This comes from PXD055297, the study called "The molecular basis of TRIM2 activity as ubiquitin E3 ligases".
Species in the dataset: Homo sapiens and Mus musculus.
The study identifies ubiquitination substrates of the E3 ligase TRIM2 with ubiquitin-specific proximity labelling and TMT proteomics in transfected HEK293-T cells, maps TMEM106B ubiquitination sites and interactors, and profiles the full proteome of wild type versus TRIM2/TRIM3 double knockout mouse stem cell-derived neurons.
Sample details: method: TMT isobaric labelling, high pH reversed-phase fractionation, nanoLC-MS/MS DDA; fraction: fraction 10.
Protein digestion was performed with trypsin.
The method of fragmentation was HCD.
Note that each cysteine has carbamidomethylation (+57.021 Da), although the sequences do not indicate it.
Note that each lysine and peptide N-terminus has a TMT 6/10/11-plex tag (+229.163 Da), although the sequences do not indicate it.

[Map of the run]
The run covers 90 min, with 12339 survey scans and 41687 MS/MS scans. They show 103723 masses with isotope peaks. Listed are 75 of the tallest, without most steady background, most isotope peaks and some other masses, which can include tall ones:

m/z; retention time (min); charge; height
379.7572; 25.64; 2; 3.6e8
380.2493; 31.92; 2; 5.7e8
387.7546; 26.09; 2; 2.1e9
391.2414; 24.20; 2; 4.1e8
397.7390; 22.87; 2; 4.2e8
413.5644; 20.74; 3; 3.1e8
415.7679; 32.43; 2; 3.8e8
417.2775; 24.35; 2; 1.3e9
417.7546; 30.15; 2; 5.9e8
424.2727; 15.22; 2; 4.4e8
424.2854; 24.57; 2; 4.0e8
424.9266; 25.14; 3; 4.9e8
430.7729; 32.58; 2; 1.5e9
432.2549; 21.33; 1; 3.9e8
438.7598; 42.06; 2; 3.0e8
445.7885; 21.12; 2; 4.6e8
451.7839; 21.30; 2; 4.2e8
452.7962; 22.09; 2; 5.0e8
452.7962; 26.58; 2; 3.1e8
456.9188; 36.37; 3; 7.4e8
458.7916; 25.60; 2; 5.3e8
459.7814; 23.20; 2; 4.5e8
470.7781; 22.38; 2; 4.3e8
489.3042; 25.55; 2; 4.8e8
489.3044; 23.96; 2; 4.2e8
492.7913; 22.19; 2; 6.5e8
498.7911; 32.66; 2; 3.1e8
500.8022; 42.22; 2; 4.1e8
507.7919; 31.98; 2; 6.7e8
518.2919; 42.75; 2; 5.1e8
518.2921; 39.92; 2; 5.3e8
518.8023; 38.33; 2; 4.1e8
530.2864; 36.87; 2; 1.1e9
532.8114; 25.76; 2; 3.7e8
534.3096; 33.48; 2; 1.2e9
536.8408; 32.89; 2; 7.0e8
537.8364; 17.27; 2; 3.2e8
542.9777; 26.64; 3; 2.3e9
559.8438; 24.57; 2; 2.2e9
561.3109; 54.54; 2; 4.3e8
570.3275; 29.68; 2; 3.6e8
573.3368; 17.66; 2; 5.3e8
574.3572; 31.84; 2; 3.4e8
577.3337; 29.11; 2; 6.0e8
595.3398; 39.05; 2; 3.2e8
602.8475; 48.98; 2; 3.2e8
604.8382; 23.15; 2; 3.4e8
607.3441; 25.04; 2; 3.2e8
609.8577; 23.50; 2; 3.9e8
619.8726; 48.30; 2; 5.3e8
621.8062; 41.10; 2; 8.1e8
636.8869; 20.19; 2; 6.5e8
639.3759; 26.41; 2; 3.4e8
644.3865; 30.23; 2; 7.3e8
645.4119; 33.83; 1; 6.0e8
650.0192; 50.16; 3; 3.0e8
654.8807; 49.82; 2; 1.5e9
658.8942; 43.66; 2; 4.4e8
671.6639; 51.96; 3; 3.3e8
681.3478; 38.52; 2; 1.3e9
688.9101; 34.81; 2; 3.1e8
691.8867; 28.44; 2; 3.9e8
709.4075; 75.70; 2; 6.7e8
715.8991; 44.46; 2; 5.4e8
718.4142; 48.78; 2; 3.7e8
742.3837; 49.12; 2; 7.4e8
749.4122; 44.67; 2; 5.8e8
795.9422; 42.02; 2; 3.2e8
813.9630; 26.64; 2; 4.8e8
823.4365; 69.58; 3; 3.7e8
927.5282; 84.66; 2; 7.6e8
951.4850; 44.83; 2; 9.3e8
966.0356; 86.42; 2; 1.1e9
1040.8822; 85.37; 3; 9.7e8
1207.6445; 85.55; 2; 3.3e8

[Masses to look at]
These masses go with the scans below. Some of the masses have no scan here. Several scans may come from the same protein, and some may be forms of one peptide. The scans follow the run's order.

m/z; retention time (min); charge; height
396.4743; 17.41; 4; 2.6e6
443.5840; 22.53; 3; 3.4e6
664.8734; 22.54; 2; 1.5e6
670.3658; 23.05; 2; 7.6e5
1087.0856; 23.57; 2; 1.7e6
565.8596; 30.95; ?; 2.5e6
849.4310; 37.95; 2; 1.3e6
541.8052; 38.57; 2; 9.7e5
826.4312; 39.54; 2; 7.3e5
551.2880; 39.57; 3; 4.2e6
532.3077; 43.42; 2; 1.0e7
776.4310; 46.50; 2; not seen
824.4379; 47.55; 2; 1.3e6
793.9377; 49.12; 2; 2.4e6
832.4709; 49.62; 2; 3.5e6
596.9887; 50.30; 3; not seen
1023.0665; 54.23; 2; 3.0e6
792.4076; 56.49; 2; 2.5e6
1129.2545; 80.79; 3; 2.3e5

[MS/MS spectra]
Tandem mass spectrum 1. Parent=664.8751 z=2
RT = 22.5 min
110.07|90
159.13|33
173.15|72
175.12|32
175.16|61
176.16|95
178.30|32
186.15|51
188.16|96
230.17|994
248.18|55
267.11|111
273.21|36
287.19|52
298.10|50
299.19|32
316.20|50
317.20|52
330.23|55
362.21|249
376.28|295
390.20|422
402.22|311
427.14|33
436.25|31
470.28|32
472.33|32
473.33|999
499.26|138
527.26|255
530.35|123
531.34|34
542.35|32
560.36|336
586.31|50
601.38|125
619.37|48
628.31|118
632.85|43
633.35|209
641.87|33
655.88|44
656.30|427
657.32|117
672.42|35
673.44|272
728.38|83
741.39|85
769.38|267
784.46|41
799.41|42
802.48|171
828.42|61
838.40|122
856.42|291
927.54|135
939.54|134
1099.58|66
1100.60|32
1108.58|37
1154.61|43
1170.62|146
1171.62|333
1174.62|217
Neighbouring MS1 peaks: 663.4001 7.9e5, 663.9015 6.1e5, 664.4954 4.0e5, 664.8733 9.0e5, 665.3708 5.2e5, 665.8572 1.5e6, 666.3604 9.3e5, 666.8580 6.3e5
Proposed peptides:
  CHELSPK 99%
Peak identities:
y1 +K	376.28
y2 +P	473.33
y3 +S	560.36
y4 +L	673.44
y5 +E	802.48
y6 +H	939.54
y6++	470.28
b1 +C	390.20
b2 +H	527.26
b3 +E	656.30
b4 +L	769.38
b5 +S	856.42
y3-H2O	542.35
b5-H2O	838.40
a1	362.21
a2	499.26
a3	628.31
a4	741.39
a5	828.42
internal HE	267.11
Imm-H	110.07
intact tag	230.17

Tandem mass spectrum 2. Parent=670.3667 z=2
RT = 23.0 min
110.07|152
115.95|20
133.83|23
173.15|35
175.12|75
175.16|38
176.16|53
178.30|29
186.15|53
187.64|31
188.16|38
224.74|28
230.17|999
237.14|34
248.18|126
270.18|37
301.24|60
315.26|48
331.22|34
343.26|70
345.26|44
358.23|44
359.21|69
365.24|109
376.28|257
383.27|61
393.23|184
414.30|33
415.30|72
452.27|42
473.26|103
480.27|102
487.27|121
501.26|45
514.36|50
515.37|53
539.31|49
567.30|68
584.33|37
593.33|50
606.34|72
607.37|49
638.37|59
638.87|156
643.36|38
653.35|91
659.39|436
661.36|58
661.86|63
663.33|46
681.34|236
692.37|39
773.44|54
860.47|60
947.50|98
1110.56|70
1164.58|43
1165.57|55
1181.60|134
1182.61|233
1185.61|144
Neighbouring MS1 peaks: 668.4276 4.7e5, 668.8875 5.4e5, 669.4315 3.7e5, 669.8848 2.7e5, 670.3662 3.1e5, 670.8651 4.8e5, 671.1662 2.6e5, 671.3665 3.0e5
Proposed peptides:
  YSSNPGEK 98%
Peak identities:
y1 +K	376.28
y4 +PGE	659.39
y5 +N	773.44
y6 +S	860.47
y7 +S	947.50
b1 +Y	393.23
b2 +S	480.27
b3 +S	567.30
b4 +N	681.34
b4-H2O	663.33
a1	365.24
a2	452.27
a3	539.31
a4	653.35
precursor-H2O++	661.36
precursor-NH3++	661.86
intact tag	230.17

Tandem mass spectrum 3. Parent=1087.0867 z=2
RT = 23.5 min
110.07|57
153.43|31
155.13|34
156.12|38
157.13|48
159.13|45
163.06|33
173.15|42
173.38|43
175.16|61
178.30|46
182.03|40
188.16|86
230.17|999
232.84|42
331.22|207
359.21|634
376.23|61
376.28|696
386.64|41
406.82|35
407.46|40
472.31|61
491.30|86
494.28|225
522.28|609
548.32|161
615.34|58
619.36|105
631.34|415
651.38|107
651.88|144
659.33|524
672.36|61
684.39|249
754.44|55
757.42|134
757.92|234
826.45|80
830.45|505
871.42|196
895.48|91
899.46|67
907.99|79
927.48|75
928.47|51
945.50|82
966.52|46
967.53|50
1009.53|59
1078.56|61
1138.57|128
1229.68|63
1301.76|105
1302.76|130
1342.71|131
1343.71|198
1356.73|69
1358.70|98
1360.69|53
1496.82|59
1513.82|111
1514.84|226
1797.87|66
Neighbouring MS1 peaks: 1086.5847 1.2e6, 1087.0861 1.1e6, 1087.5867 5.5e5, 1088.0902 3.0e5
Proposed peptides:
  EYHPDKNPNAGDK via the M+1 peak 98%
Peak identities:
y1 +K	376.28
y2 +D	491.30
y3 +G	548.32
y4 +A	619.36
y6 +PN	830.45
y8 +KN	1301.76
y8++	651.38
y10++ +PD	757.42
b1 +E	359.21
b2 +Y	522.28
b3 +H	659.33
b5 +PD	871.42
b7 +KN	1342.71
y10-NH3	1496.82
a1	331.22
a2	494.28
a3	631.34
internal KN	472.31
internal PDKN	684.39
internal PDKNPN	895.48
Imm-H	110.07
intact tag	230.17
y8++ isotope	651.88
y10++ isotope	757.92
y8 isotope	1302.76
b7 isotope	1343.71

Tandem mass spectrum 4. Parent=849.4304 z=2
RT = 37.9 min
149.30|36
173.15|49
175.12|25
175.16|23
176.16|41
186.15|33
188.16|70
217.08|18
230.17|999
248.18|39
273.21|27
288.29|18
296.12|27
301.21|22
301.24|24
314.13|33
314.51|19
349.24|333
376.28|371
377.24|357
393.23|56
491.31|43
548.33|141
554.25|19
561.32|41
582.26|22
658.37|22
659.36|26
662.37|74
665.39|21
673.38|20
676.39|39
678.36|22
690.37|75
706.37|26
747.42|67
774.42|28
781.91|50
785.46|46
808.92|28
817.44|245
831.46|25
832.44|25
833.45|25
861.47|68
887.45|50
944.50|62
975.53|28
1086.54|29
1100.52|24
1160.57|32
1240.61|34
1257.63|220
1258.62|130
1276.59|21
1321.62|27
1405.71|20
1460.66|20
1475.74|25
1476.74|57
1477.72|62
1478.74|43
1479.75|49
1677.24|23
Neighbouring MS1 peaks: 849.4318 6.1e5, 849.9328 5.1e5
Proposed peptides:
  FPSEM[Oxidation]NAQGDK 99%
Peak identities:
y1 +K	376.28
y2 +D	491.31
y3 +G	548.33
y4 +Q	676.39
y5 +A	747.42
y6 +N	861.47
y10	1321.62
b1 +F	377.24
b3 +PS	561.32
b4 +E	690.37
y4-H2O	658.37
y4-NH3	659.36
y7-CH4SO	944.50
y9-CH4SO	1160.57
y10-CH4SO	1257.63
b6-CH4SO	887.45
b8-CH4SO	1086.54
a1	349.24
a4	662.37
precursor-CH4SO++	817.44
internal PSE	314.13
intact tag	230.17

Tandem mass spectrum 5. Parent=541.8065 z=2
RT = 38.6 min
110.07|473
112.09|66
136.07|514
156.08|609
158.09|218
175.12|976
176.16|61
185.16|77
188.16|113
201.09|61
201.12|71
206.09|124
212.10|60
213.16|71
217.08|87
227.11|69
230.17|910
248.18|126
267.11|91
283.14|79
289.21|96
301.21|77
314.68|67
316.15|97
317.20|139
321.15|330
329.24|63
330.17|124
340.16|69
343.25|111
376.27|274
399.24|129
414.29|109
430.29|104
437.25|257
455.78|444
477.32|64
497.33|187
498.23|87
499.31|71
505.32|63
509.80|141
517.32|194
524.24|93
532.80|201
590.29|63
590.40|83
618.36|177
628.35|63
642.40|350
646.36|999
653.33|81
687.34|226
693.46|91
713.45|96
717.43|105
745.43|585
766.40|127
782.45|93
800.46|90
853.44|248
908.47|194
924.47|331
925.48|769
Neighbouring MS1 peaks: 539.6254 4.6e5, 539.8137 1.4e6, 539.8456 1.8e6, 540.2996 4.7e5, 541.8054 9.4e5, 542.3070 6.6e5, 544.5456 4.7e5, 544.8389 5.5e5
Proposed peptides:
  SLSEVYR 98%
Peak identities:
y1 +R	175.12
y3 +VY	437.25
y5 +SE	653.33
y6 +L	766.40
b1 +S	317.20
b2 +L	430.29
b3 +S	517.32
b4 +E	646.36
b5 +V	745.43
y1-NH3	158.09
y2-NH3	321.15
b3-H2O	499.31
b4-H2O	628.35
a1	289.21
a4	618.36
a5	717.43
precursor-H2O++	532.80
internal SEV	316.15
internal LSE	330.17
Imm-R-NH3	112.09
Imm-Y	136.07
intact tag	230.17

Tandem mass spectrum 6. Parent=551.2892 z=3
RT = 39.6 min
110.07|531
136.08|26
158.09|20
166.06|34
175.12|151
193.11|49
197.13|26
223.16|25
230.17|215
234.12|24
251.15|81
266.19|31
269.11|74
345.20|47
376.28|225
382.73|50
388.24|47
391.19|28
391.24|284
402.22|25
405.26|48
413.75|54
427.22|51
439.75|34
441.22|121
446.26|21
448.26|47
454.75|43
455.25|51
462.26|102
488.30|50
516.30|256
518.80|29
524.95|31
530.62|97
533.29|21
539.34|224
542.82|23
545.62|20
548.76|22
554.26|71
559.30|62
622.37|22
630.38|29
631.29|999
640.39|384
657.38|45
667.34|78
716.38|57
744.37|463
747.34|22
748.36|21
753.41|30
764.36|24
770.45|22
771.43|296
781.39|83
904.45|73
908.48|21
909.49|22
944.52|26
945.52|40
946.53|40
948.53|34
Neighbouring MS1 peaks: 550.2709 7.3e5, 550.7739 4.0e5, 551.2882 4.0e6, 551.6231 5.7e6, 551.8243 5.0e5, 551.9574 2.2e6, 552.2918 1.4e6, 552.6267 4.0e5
Proposed peptides:
  DGNDLHMTYK 99%
Peak identities:
y1 +K	376.28
y2 +Y	539.34
y3 +T	640.39
y4 +M	771.43
y5 +H	908.48
y5++	454.75
b1 +D	345.20
b2 +G	402.22
b4 +ND	631.29
b5 +L	744.37
b6++ +H	441.22
y3-H2O	622.37
y4-H2O	753.41
a5	716.38
internal LH-CO	223.16
internal LH	251.15
internal HM	269.11
Imm-H	110.07
Imm-Y	136.08
intact tag	230.17
y5 isotope	909.49

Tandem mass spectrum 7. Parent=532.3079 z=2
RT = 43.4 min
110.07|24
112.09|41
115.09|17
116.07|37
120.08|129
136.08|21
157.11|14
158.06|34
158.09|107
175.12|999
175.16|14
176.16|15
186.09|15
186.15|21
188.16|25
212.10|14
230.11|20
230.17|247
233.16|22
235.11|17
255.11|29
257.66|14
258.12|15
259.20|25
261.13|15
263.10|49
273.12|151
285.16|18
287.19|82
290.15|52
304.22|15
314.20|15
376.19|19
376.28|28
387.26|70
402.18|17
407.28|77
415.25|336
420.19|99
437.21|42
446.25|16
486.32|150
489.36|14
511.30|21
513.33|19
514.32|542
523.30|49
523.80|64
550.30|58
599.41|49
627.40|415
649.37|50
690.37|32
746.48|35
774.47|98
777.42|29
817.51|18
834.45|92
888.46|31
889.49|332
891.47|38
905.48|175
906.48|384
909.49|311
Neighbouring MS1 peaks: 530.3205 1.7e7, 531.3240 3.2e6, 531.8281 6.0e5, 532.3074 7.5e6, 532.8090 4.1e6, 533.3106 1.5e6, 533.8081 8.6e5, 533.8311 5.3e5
Proposed peptides:
  GQVLFDR 99%
Peak identities:
y1 +R	175.12
y2 +D	290.15
y3 +F	437.21
y4 +L	550.30
y5 +V	649.37
y6 +Q	777.42
b1 +G	287.19
b2 +Q	415.25
b3 +V	514.32
b4 +L	627.40
b5 +F	774.47
b6 +D	889.49
y1-H2O	157.11
y1-NH3	158.09
y2-NH3	273.12
y3-NH3	420.19
a1	259.20
a2	387.26
a3	486.32
a4	599.41
a5	746.48
precursor-H2O++	523.30
precursor-NH3++	523.80
internal FD-CO	235.11
internal FD	263.10
internal LFD	376.19
Imm-R-NH3	112.09
Imm-F	120.08
intact tag	230.17

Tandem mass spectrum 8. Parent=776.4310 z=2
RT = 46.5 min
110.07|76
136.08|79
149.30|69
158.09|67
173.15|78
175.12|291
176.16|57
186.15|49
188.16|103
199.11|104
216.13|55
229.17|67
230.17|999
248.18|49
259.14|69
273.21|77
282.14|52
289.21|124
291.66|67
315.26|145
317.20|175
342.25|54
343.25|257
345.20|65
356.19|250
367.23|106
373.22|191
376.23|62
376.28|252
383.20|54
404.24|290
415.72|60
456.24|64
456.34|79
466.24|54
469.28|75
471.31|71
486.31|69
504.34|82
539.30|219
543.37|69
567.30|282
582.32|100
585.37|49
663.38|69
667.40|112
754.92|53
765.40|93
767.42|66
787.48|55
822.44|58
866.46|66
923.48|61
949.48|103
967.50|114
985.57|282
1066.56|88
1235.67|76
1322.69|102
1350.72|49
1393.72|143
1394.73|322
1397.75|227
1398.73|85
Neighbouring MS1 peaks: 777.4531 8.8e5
Proposed peptides:
  SSYPTTTVLPTR 99%
Peak identities:
y1 +R	175.12
y3 +PT	373.22
y4 +L	486.31
y5 +V	585.37
y7 +TT	787.48
y9 +PT	985.57
y11 +SY	1235.67
b1 +S	317.20
b2 +S	404.24
b3 +Y	567.30
b5 +PT	765.40
b6 +T	866.46
b7 +T	967.50
b8 +V	1066.56
y1-NH3	158.09
y2-NH3	259.14
y3-NH3	356.19
y4-NH3	469.28
b7-H2O	949.48
a1	289.21
a3	539.30
precursor-H2O++	767.42
internal PT	199.11
Imm-Y	136.08
intact tag	230.17

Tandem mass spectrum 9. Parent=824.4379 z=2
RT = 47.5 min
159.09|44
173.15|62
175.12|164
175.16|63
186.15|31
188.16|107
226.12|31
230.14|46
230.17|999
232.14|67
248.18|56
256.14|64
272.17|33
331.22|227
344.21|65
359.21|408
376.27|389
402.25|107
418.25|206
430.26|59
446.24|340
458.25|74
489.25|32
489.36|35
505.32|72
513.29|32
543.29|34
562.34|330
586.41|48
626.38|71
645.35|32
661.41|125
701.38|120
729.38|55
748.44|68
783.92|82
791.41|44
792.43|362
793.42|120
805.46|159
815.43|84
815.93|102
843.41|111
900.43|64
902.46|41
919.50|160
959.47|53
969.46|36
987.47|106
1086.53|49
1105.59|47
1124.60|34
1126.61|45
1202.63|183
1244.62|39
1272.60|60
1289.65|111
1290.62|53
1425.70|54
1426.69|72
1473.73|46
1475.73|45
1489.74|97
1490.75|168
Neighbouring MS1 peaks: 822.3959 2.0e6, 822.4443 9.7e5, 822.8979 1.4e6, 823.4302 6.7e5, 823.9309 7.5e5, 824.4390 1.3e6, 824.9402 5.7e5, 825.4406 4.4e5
Proposed peptides:
  ESPWNGSVGEK 99%
Peak identities:
y1 +K	376.27
y2 +E	505.32
y3 +G	562.34
y4 +V	661.41
y5 +S	748.44
y6 +G	805.46
y7 +N	919.50
y8 +W	1105.59
y9 +P	1202.63
y10 +S	1289.65
y10++	645.35
b1 +E	359.21
b2 +S	446.24
b3 +P	543.29
b4 +W	729.38
b5 +N	843.41
b6 +G	900.43
b7 +S	987.47
b8 +V	1086.53
b10 +GE	1272.60
y7-NH3	902.46
b7-H2O	969.46
a1	331.22
a2	418.25
a4	701.38
a7	959.47
precursor-H2O++	815.43
precursor-NH3++	815.93
Imm-W	159.09
intact tag	230.17

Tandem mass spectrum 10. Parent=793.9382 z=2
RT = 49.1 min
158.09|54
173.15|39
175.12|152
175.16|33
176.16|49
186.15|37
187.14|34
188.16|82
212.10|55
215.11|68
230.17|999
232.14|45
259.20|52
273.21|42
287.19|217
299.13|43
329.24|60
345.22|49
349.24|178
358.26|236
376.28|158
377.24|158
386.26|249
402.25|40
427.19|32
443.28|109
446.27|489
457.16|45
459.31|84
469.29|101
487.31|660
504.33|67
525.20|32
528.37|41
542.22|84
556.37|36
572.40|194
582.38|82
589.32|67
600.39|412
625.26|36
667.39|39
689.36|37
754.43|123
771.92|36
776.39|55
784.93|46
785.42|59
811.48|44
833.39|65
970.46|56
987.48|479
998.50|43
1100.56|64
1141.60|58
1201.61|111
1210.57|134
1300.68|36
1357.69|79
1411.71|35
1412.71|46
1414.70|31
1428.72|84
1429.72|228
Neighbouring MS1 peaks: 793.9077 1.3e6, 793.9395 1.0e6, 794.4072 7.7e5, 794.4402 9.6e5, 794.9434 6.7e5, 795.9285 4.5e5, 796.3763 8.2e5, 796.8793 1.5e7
Proposed peptides:
  GVTIPNSGADTLGR 99%
Peak identities:
y1 +R	175.12
y2 +G	232.14
y3 +L	345.22
y4 +T	446.27
y7 +GAD	689.36
y8 +S	776.39
y10 +PN	987.48
y11 +I	1100.56
y12 +T	1201.61
y13 +V	1300.68
b1 +G	287.19
b2 +V	386.26
b3 +T	487.31
b4 +I	600.39
b6 +PN	811.48
b10	1141.60
y1-NH3	158.09
y2-NH3	215.11
y10-NH3	970.46
b3-H2O	469.29
b4-H2O	582.38
a1	259.20
a2	358.26
a3	459.31
a4	572.40
precursor-H2O++	784.93
precursor-NH3++	785.42
internal PN	212.10
internal PNS	299.13
internal PNSGA	427.19
internal PNSGAD	542.22
intact tag	230.17
Probable co-eluting peptide: FPDEDSYQK [z=2] - y1 376.28, y2 504.33, b3 589.32, y3 667.39, y4 754.43, b5 833.39, y6 998.50, y8 1210.57

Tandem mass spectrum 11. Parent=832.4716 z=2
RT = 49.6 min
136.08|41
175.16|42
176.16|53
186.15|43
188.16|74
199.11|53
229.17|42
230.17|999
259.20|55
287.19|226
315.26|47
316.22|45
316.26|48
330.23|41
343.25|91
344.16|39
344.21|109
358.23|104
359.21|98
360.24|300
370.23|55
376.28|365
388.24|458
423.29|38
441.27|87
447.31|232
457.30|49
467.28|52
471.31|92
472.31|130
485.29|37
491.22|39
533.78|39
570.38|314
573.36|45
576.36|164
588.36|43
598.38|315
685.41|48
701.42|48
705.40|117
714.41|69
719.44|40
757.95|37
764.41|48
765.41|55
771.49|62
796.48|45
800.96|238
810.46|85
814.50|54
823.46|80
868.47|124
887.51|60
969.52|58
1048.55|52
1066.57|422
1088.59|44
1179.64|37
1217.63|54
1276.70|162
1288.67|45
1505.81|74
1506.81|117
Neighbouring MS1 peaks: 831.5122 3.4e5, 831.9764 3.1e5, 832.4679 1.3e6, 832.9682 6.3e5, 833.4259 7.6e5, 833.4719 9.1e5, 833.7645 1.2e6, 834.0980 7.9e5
Proposed peptides:
  GTPLPTYEEAK 99%
Peak identities:
y1 +K	376.28
y2 +A	447.31
y3 +E	576.36
y4 +E	705.40
y5 +Y	868.47
y6 +T	969.52
y7 +P	1066.57
y7++	533.78
y8 +L	1179.64
y9 +P	1276.70
b1 +G	287.19
b2 +T	388.24
b3 +P	485.29
b4 +L	598.38
b6 +PT	796.48
b8 +YE	1088.59
b9 +E	1217.63
b10 +A	1288.67
y7-H2O	1048.55
b2-H2O	370.23
b3-H2O	467.28
a1	259.20
a2	360.24
a3	457.30
a4	570.38
precursor-H2O++	823.46
internal TP	199.11
internal PTYE	491.22
Imm-Y	136.08
intact tag	230.17

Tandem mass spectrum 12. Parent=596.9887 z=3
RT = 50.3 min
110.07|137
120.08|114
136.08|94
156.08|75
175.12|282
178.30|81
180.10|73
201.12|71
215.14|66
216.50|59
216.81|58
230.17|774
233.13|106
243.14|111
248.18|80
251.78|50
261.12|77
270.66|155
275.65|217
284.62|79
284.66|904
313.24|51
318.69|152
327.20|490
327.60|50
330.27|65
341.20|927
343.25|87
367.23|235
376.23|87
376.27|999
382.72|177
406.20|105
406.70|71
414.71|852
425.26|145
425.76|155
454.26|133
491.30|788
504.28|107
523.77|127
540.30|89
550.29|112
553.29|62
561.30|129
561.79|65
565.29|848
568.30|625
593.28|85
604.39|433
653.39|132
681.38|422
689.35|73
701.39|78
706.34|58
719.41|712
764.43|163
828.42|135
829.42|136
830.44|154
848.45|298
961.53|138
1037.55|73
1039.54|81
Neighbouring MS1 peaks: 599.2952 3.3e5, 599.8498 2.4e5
Proposed peptides:
  HSNLM[Oxidation]LEDLDK 99%
Peak identities:
y1 +K	376.27
y2 +D	491.30
y3 +L	604.39
y4 +D	719.41
y5 +E	848.45
y6 +L	961.53
b1 +H	367.23
b2 +S	454.26
b3 +N	568.30
b3++	284.66
b4 +L	681.38
b4++	341.20
b5 +M[Oxidation]	828.42
b5++	414.71
y5-H2O	830.44
b3-H2O	550.29
b3-H2O++	275.65
b5-CH4SO	764.43
b5-NH3++	406.20
a4	653.39
internal LE-CO	215.14
internal LM[Oxidation]-CO	233.13
internal LE	243.14
internal LM[Oxidation]	261.12
Imm-H	110.07
intact tag	230.17
b5 isotope	829.42

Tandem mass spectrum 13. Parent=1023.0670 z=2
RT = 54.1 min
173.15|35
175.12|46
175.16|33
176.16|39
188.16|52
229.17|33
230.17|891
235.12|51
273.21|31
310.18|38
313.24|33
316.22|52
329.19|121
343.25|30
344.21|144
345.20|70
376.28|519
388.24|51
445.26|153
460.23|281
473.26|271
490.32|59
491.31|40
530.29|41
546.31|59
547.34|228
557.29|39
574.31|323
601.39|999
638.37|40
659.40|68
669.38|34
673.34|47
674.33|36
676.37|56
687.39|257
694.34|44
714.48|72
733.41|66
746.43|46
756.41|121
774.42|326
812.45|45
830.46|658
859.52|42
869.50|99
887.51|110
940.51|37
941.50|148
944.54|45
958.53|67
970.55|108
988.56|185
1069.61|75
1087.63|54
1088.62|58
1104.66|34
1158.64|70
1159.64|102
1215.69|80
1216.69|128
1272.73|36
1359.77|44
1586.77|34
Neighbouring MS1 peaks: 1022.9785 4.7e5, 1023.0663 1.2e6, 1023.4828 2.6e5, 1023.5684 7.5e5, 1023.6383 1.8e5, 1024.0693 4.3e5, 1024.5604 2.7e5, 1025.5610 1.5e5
Proposed peptides:
  NETLSITVQPGEGNK 99%
Peak identities:
y1 +K	376.28
y2 +N	490.32
y3 +G	547.34
y5 +GE	733.41
y6 +P	830.46
y7 +Q	958.53
y9 +TV	1158.64
b1 +N	344.21
b2 +E	473.26
b3 +T	574.31
b4 +L	687.39
b5 +S	774.42
b6 +I	887.51
b7 +T	988.56
b8 +V	1087.63
b9 +Q	1215.69
y6-H2O	812.45
y7-H2O	940.51
y7-NH3	941.50
b4-H2O	669.38
b5-H2O	756.41
b6-H2O	869.50
b7-H2O	970.55
b8-H2O	1069.61
a1	316.22
a2	445.26
a3	546.31
a4	659.40
a5	746.43
a6	859.52
intact tag	230.17

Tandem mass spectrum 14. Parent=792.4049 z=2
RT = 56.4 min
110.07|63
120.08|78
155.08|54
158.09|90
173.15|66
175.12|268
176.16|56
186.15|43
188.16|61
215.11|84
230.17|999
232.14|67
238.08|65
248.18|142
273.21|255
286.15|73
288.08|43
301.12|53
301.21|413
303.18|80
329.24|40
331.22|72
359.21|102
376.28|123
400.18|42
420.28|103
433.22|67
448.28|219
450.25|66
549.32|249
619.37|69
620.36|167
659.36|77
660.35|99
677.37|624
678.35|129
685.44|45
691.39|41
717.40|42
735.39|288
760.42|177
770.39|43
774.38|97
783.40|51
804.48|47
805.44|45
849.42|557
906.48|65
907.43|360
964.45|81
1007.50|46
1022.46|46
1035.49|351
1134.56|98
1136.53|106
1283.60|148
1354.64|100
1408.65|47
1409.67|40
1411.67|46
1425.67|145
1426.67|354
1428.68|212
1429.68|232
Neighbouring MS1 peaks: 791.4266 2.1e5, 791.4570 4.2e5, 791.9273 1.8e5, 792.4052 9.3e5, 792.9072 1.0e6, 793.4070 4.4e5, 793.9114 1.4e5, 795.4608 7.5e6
Proposed peptides:
  AFTADGDQVFAGR 99%
Peak identities:
y1 +R	175.12
y2 +G	232.14
y3 +A	303.18
y4 +F	450.25
y6 +QV	677.37
y8 +GD	849.42
y9 +D	964.45
y11 +TA	1136.53
y12 +F	1283.60
b1 +A	301.21
b2 +F	448.28
b3 +T	549.32
b4 +A	620.36
b5 +D	735.39
b7 +GD	907.43
b8 +Q	1035.49
b9 +V	1134.56
y1-NH3	158.09
y2-NH3	215.11
y3-NH3	286.15
y4-NH3	433.22
y6-NH3	660.35
a1	273.21
a2	420.28
a8	1007.50
precursor-H2O++	783.40
internal DGD	288.08
internal GDQ	301.12
internal GDQV	400.18
Imm-F	120.08
intact tag	230.17

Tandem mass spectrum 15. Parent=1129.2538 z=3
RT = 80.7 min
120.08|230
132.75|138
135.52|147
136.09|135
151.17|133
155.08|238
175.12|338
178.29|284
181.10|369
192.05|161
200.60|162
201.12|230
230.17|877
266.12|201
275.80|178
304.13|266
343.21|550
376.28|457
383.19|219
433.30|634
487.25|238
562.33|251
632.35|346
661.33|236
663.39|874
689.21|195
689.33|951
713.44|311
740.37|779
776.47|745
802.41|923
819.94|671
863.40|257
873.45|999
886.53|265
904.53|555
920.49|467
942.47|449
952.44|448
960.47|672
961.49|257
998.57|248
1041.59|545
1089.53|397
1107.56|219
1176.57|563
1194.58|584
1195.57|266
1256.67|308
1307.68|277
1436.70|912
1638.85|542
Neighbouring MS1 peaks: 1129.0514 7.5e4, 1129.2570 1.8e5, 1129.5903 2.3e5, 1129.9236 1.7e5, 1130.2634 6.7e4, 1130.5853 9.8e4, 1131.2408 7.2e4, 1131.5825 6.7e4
Proposed peptides:
  SENEIASFSLEPTLPGVESQHQITEGK 99%
Peak identities:
y1 +K	376.28
y2 +G	433.30
y3 +E	562.33
y4 +T	663.39
y5 +I	776.47
y6 +Q	904.53
y7 +H	1041.59
y9 +SQ	1256.67
y13	1638.85
y13++	819.94
b4	689.33
b5 +I	802.41
b6 +A	873.45
b7 +S	960.47
b8 +F	1107.56
b9 +S	1194.58
b10 +L	1307.68
b11 +E	1436.70
y6-H2O	886.53
b7-H2O	942.47
b8-H2O	1089.53
b9-H2O	1176.57
a4	661.33
internal PG	155.08
internal SL	201.12
internal QH	266.12
internal PGVE	383.19
Imm-F	120.08
intact tag	230.17

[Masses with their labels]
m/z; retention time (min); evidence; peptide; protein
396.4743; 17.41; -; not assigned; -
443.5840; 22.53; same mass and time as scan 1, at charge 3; CHELSPK; Tes
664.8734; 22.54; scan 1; CHELSPK; Tes
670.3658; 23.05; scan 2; YSSNPGEK; Herc1
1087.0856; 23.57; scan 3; EYHPDKNPNAGDK via the M+1 peak; Dnaja2
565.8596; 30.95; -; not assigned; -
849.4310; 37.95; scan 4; FPSEM[Oxidation]NAQGDK; Tes
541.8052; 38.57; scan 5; SLSEVYR; Herc1
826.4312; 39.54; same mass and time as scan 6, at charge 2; DGNDLHMTYK; Dnaja2
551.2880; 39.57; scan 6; DGNDLHMTYK; Dnaja2
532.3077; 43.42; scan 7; GQVLFDR; Epb41l2
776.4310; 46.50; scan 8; SSYPTTTVLPTR; Herc1
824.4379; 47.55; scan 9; ESPWNGSVGEK; Herc1
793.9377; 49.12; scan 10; GVTIPNSGADTLGR; Herc1
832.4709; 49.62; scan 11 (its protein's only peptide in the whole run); GTPLPTYEEAK; Prss23 (rests on one peptide)
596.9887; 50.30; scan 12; HSNLM[Oxidation]LEDLDK; Epb41l2 (or a close relative)
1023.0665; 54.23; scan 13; NETLSITVQPGEGNK; Smc6
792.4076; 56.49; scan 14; AFTADGDQVFAGR; Smc6
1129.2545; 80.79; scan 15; SENEIASFSLEPTLPGVESQHQITEGK; Herc1

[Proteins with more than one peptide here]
- Scans 1 and 4: 2 peptides of Testin (Tes, P47226). These scans cover residues 169-175 and 199-209 of its 423 residues.
- Scans 2, 5, 8, 9, 10 and 15: 6 peptides of HECT-type E3 ubiquitin transferase (Herc1, E9PZP8). These scans cover residues 231-244, 1039-1049, 1292-1298, 2174-2181, 2457-2483 and 2684-2695 of its 4859 residues.
- Scans 3 and 6: 2 peptides of DnaJ homolog subfamily A member 2 (Dnaja2, Q9QYJ0). These scans cover residues 34-46 and 263-272 of its 412 residues.
- Scans 7 and 12: 2 peptides of Band 4.1-like protein 2 (Epb41l2, O70318). These scans cover residues 233-239 and 609-619 of its 988 residues. 1 of the peptides could also come from a close relative.
- Scans 13 and 14: 2 peptides of Structural maintenance of chromosomes protein 6 (Smc6, Q924W5). These scans cover residues 642-654 and 970-984 of its 1097 residues.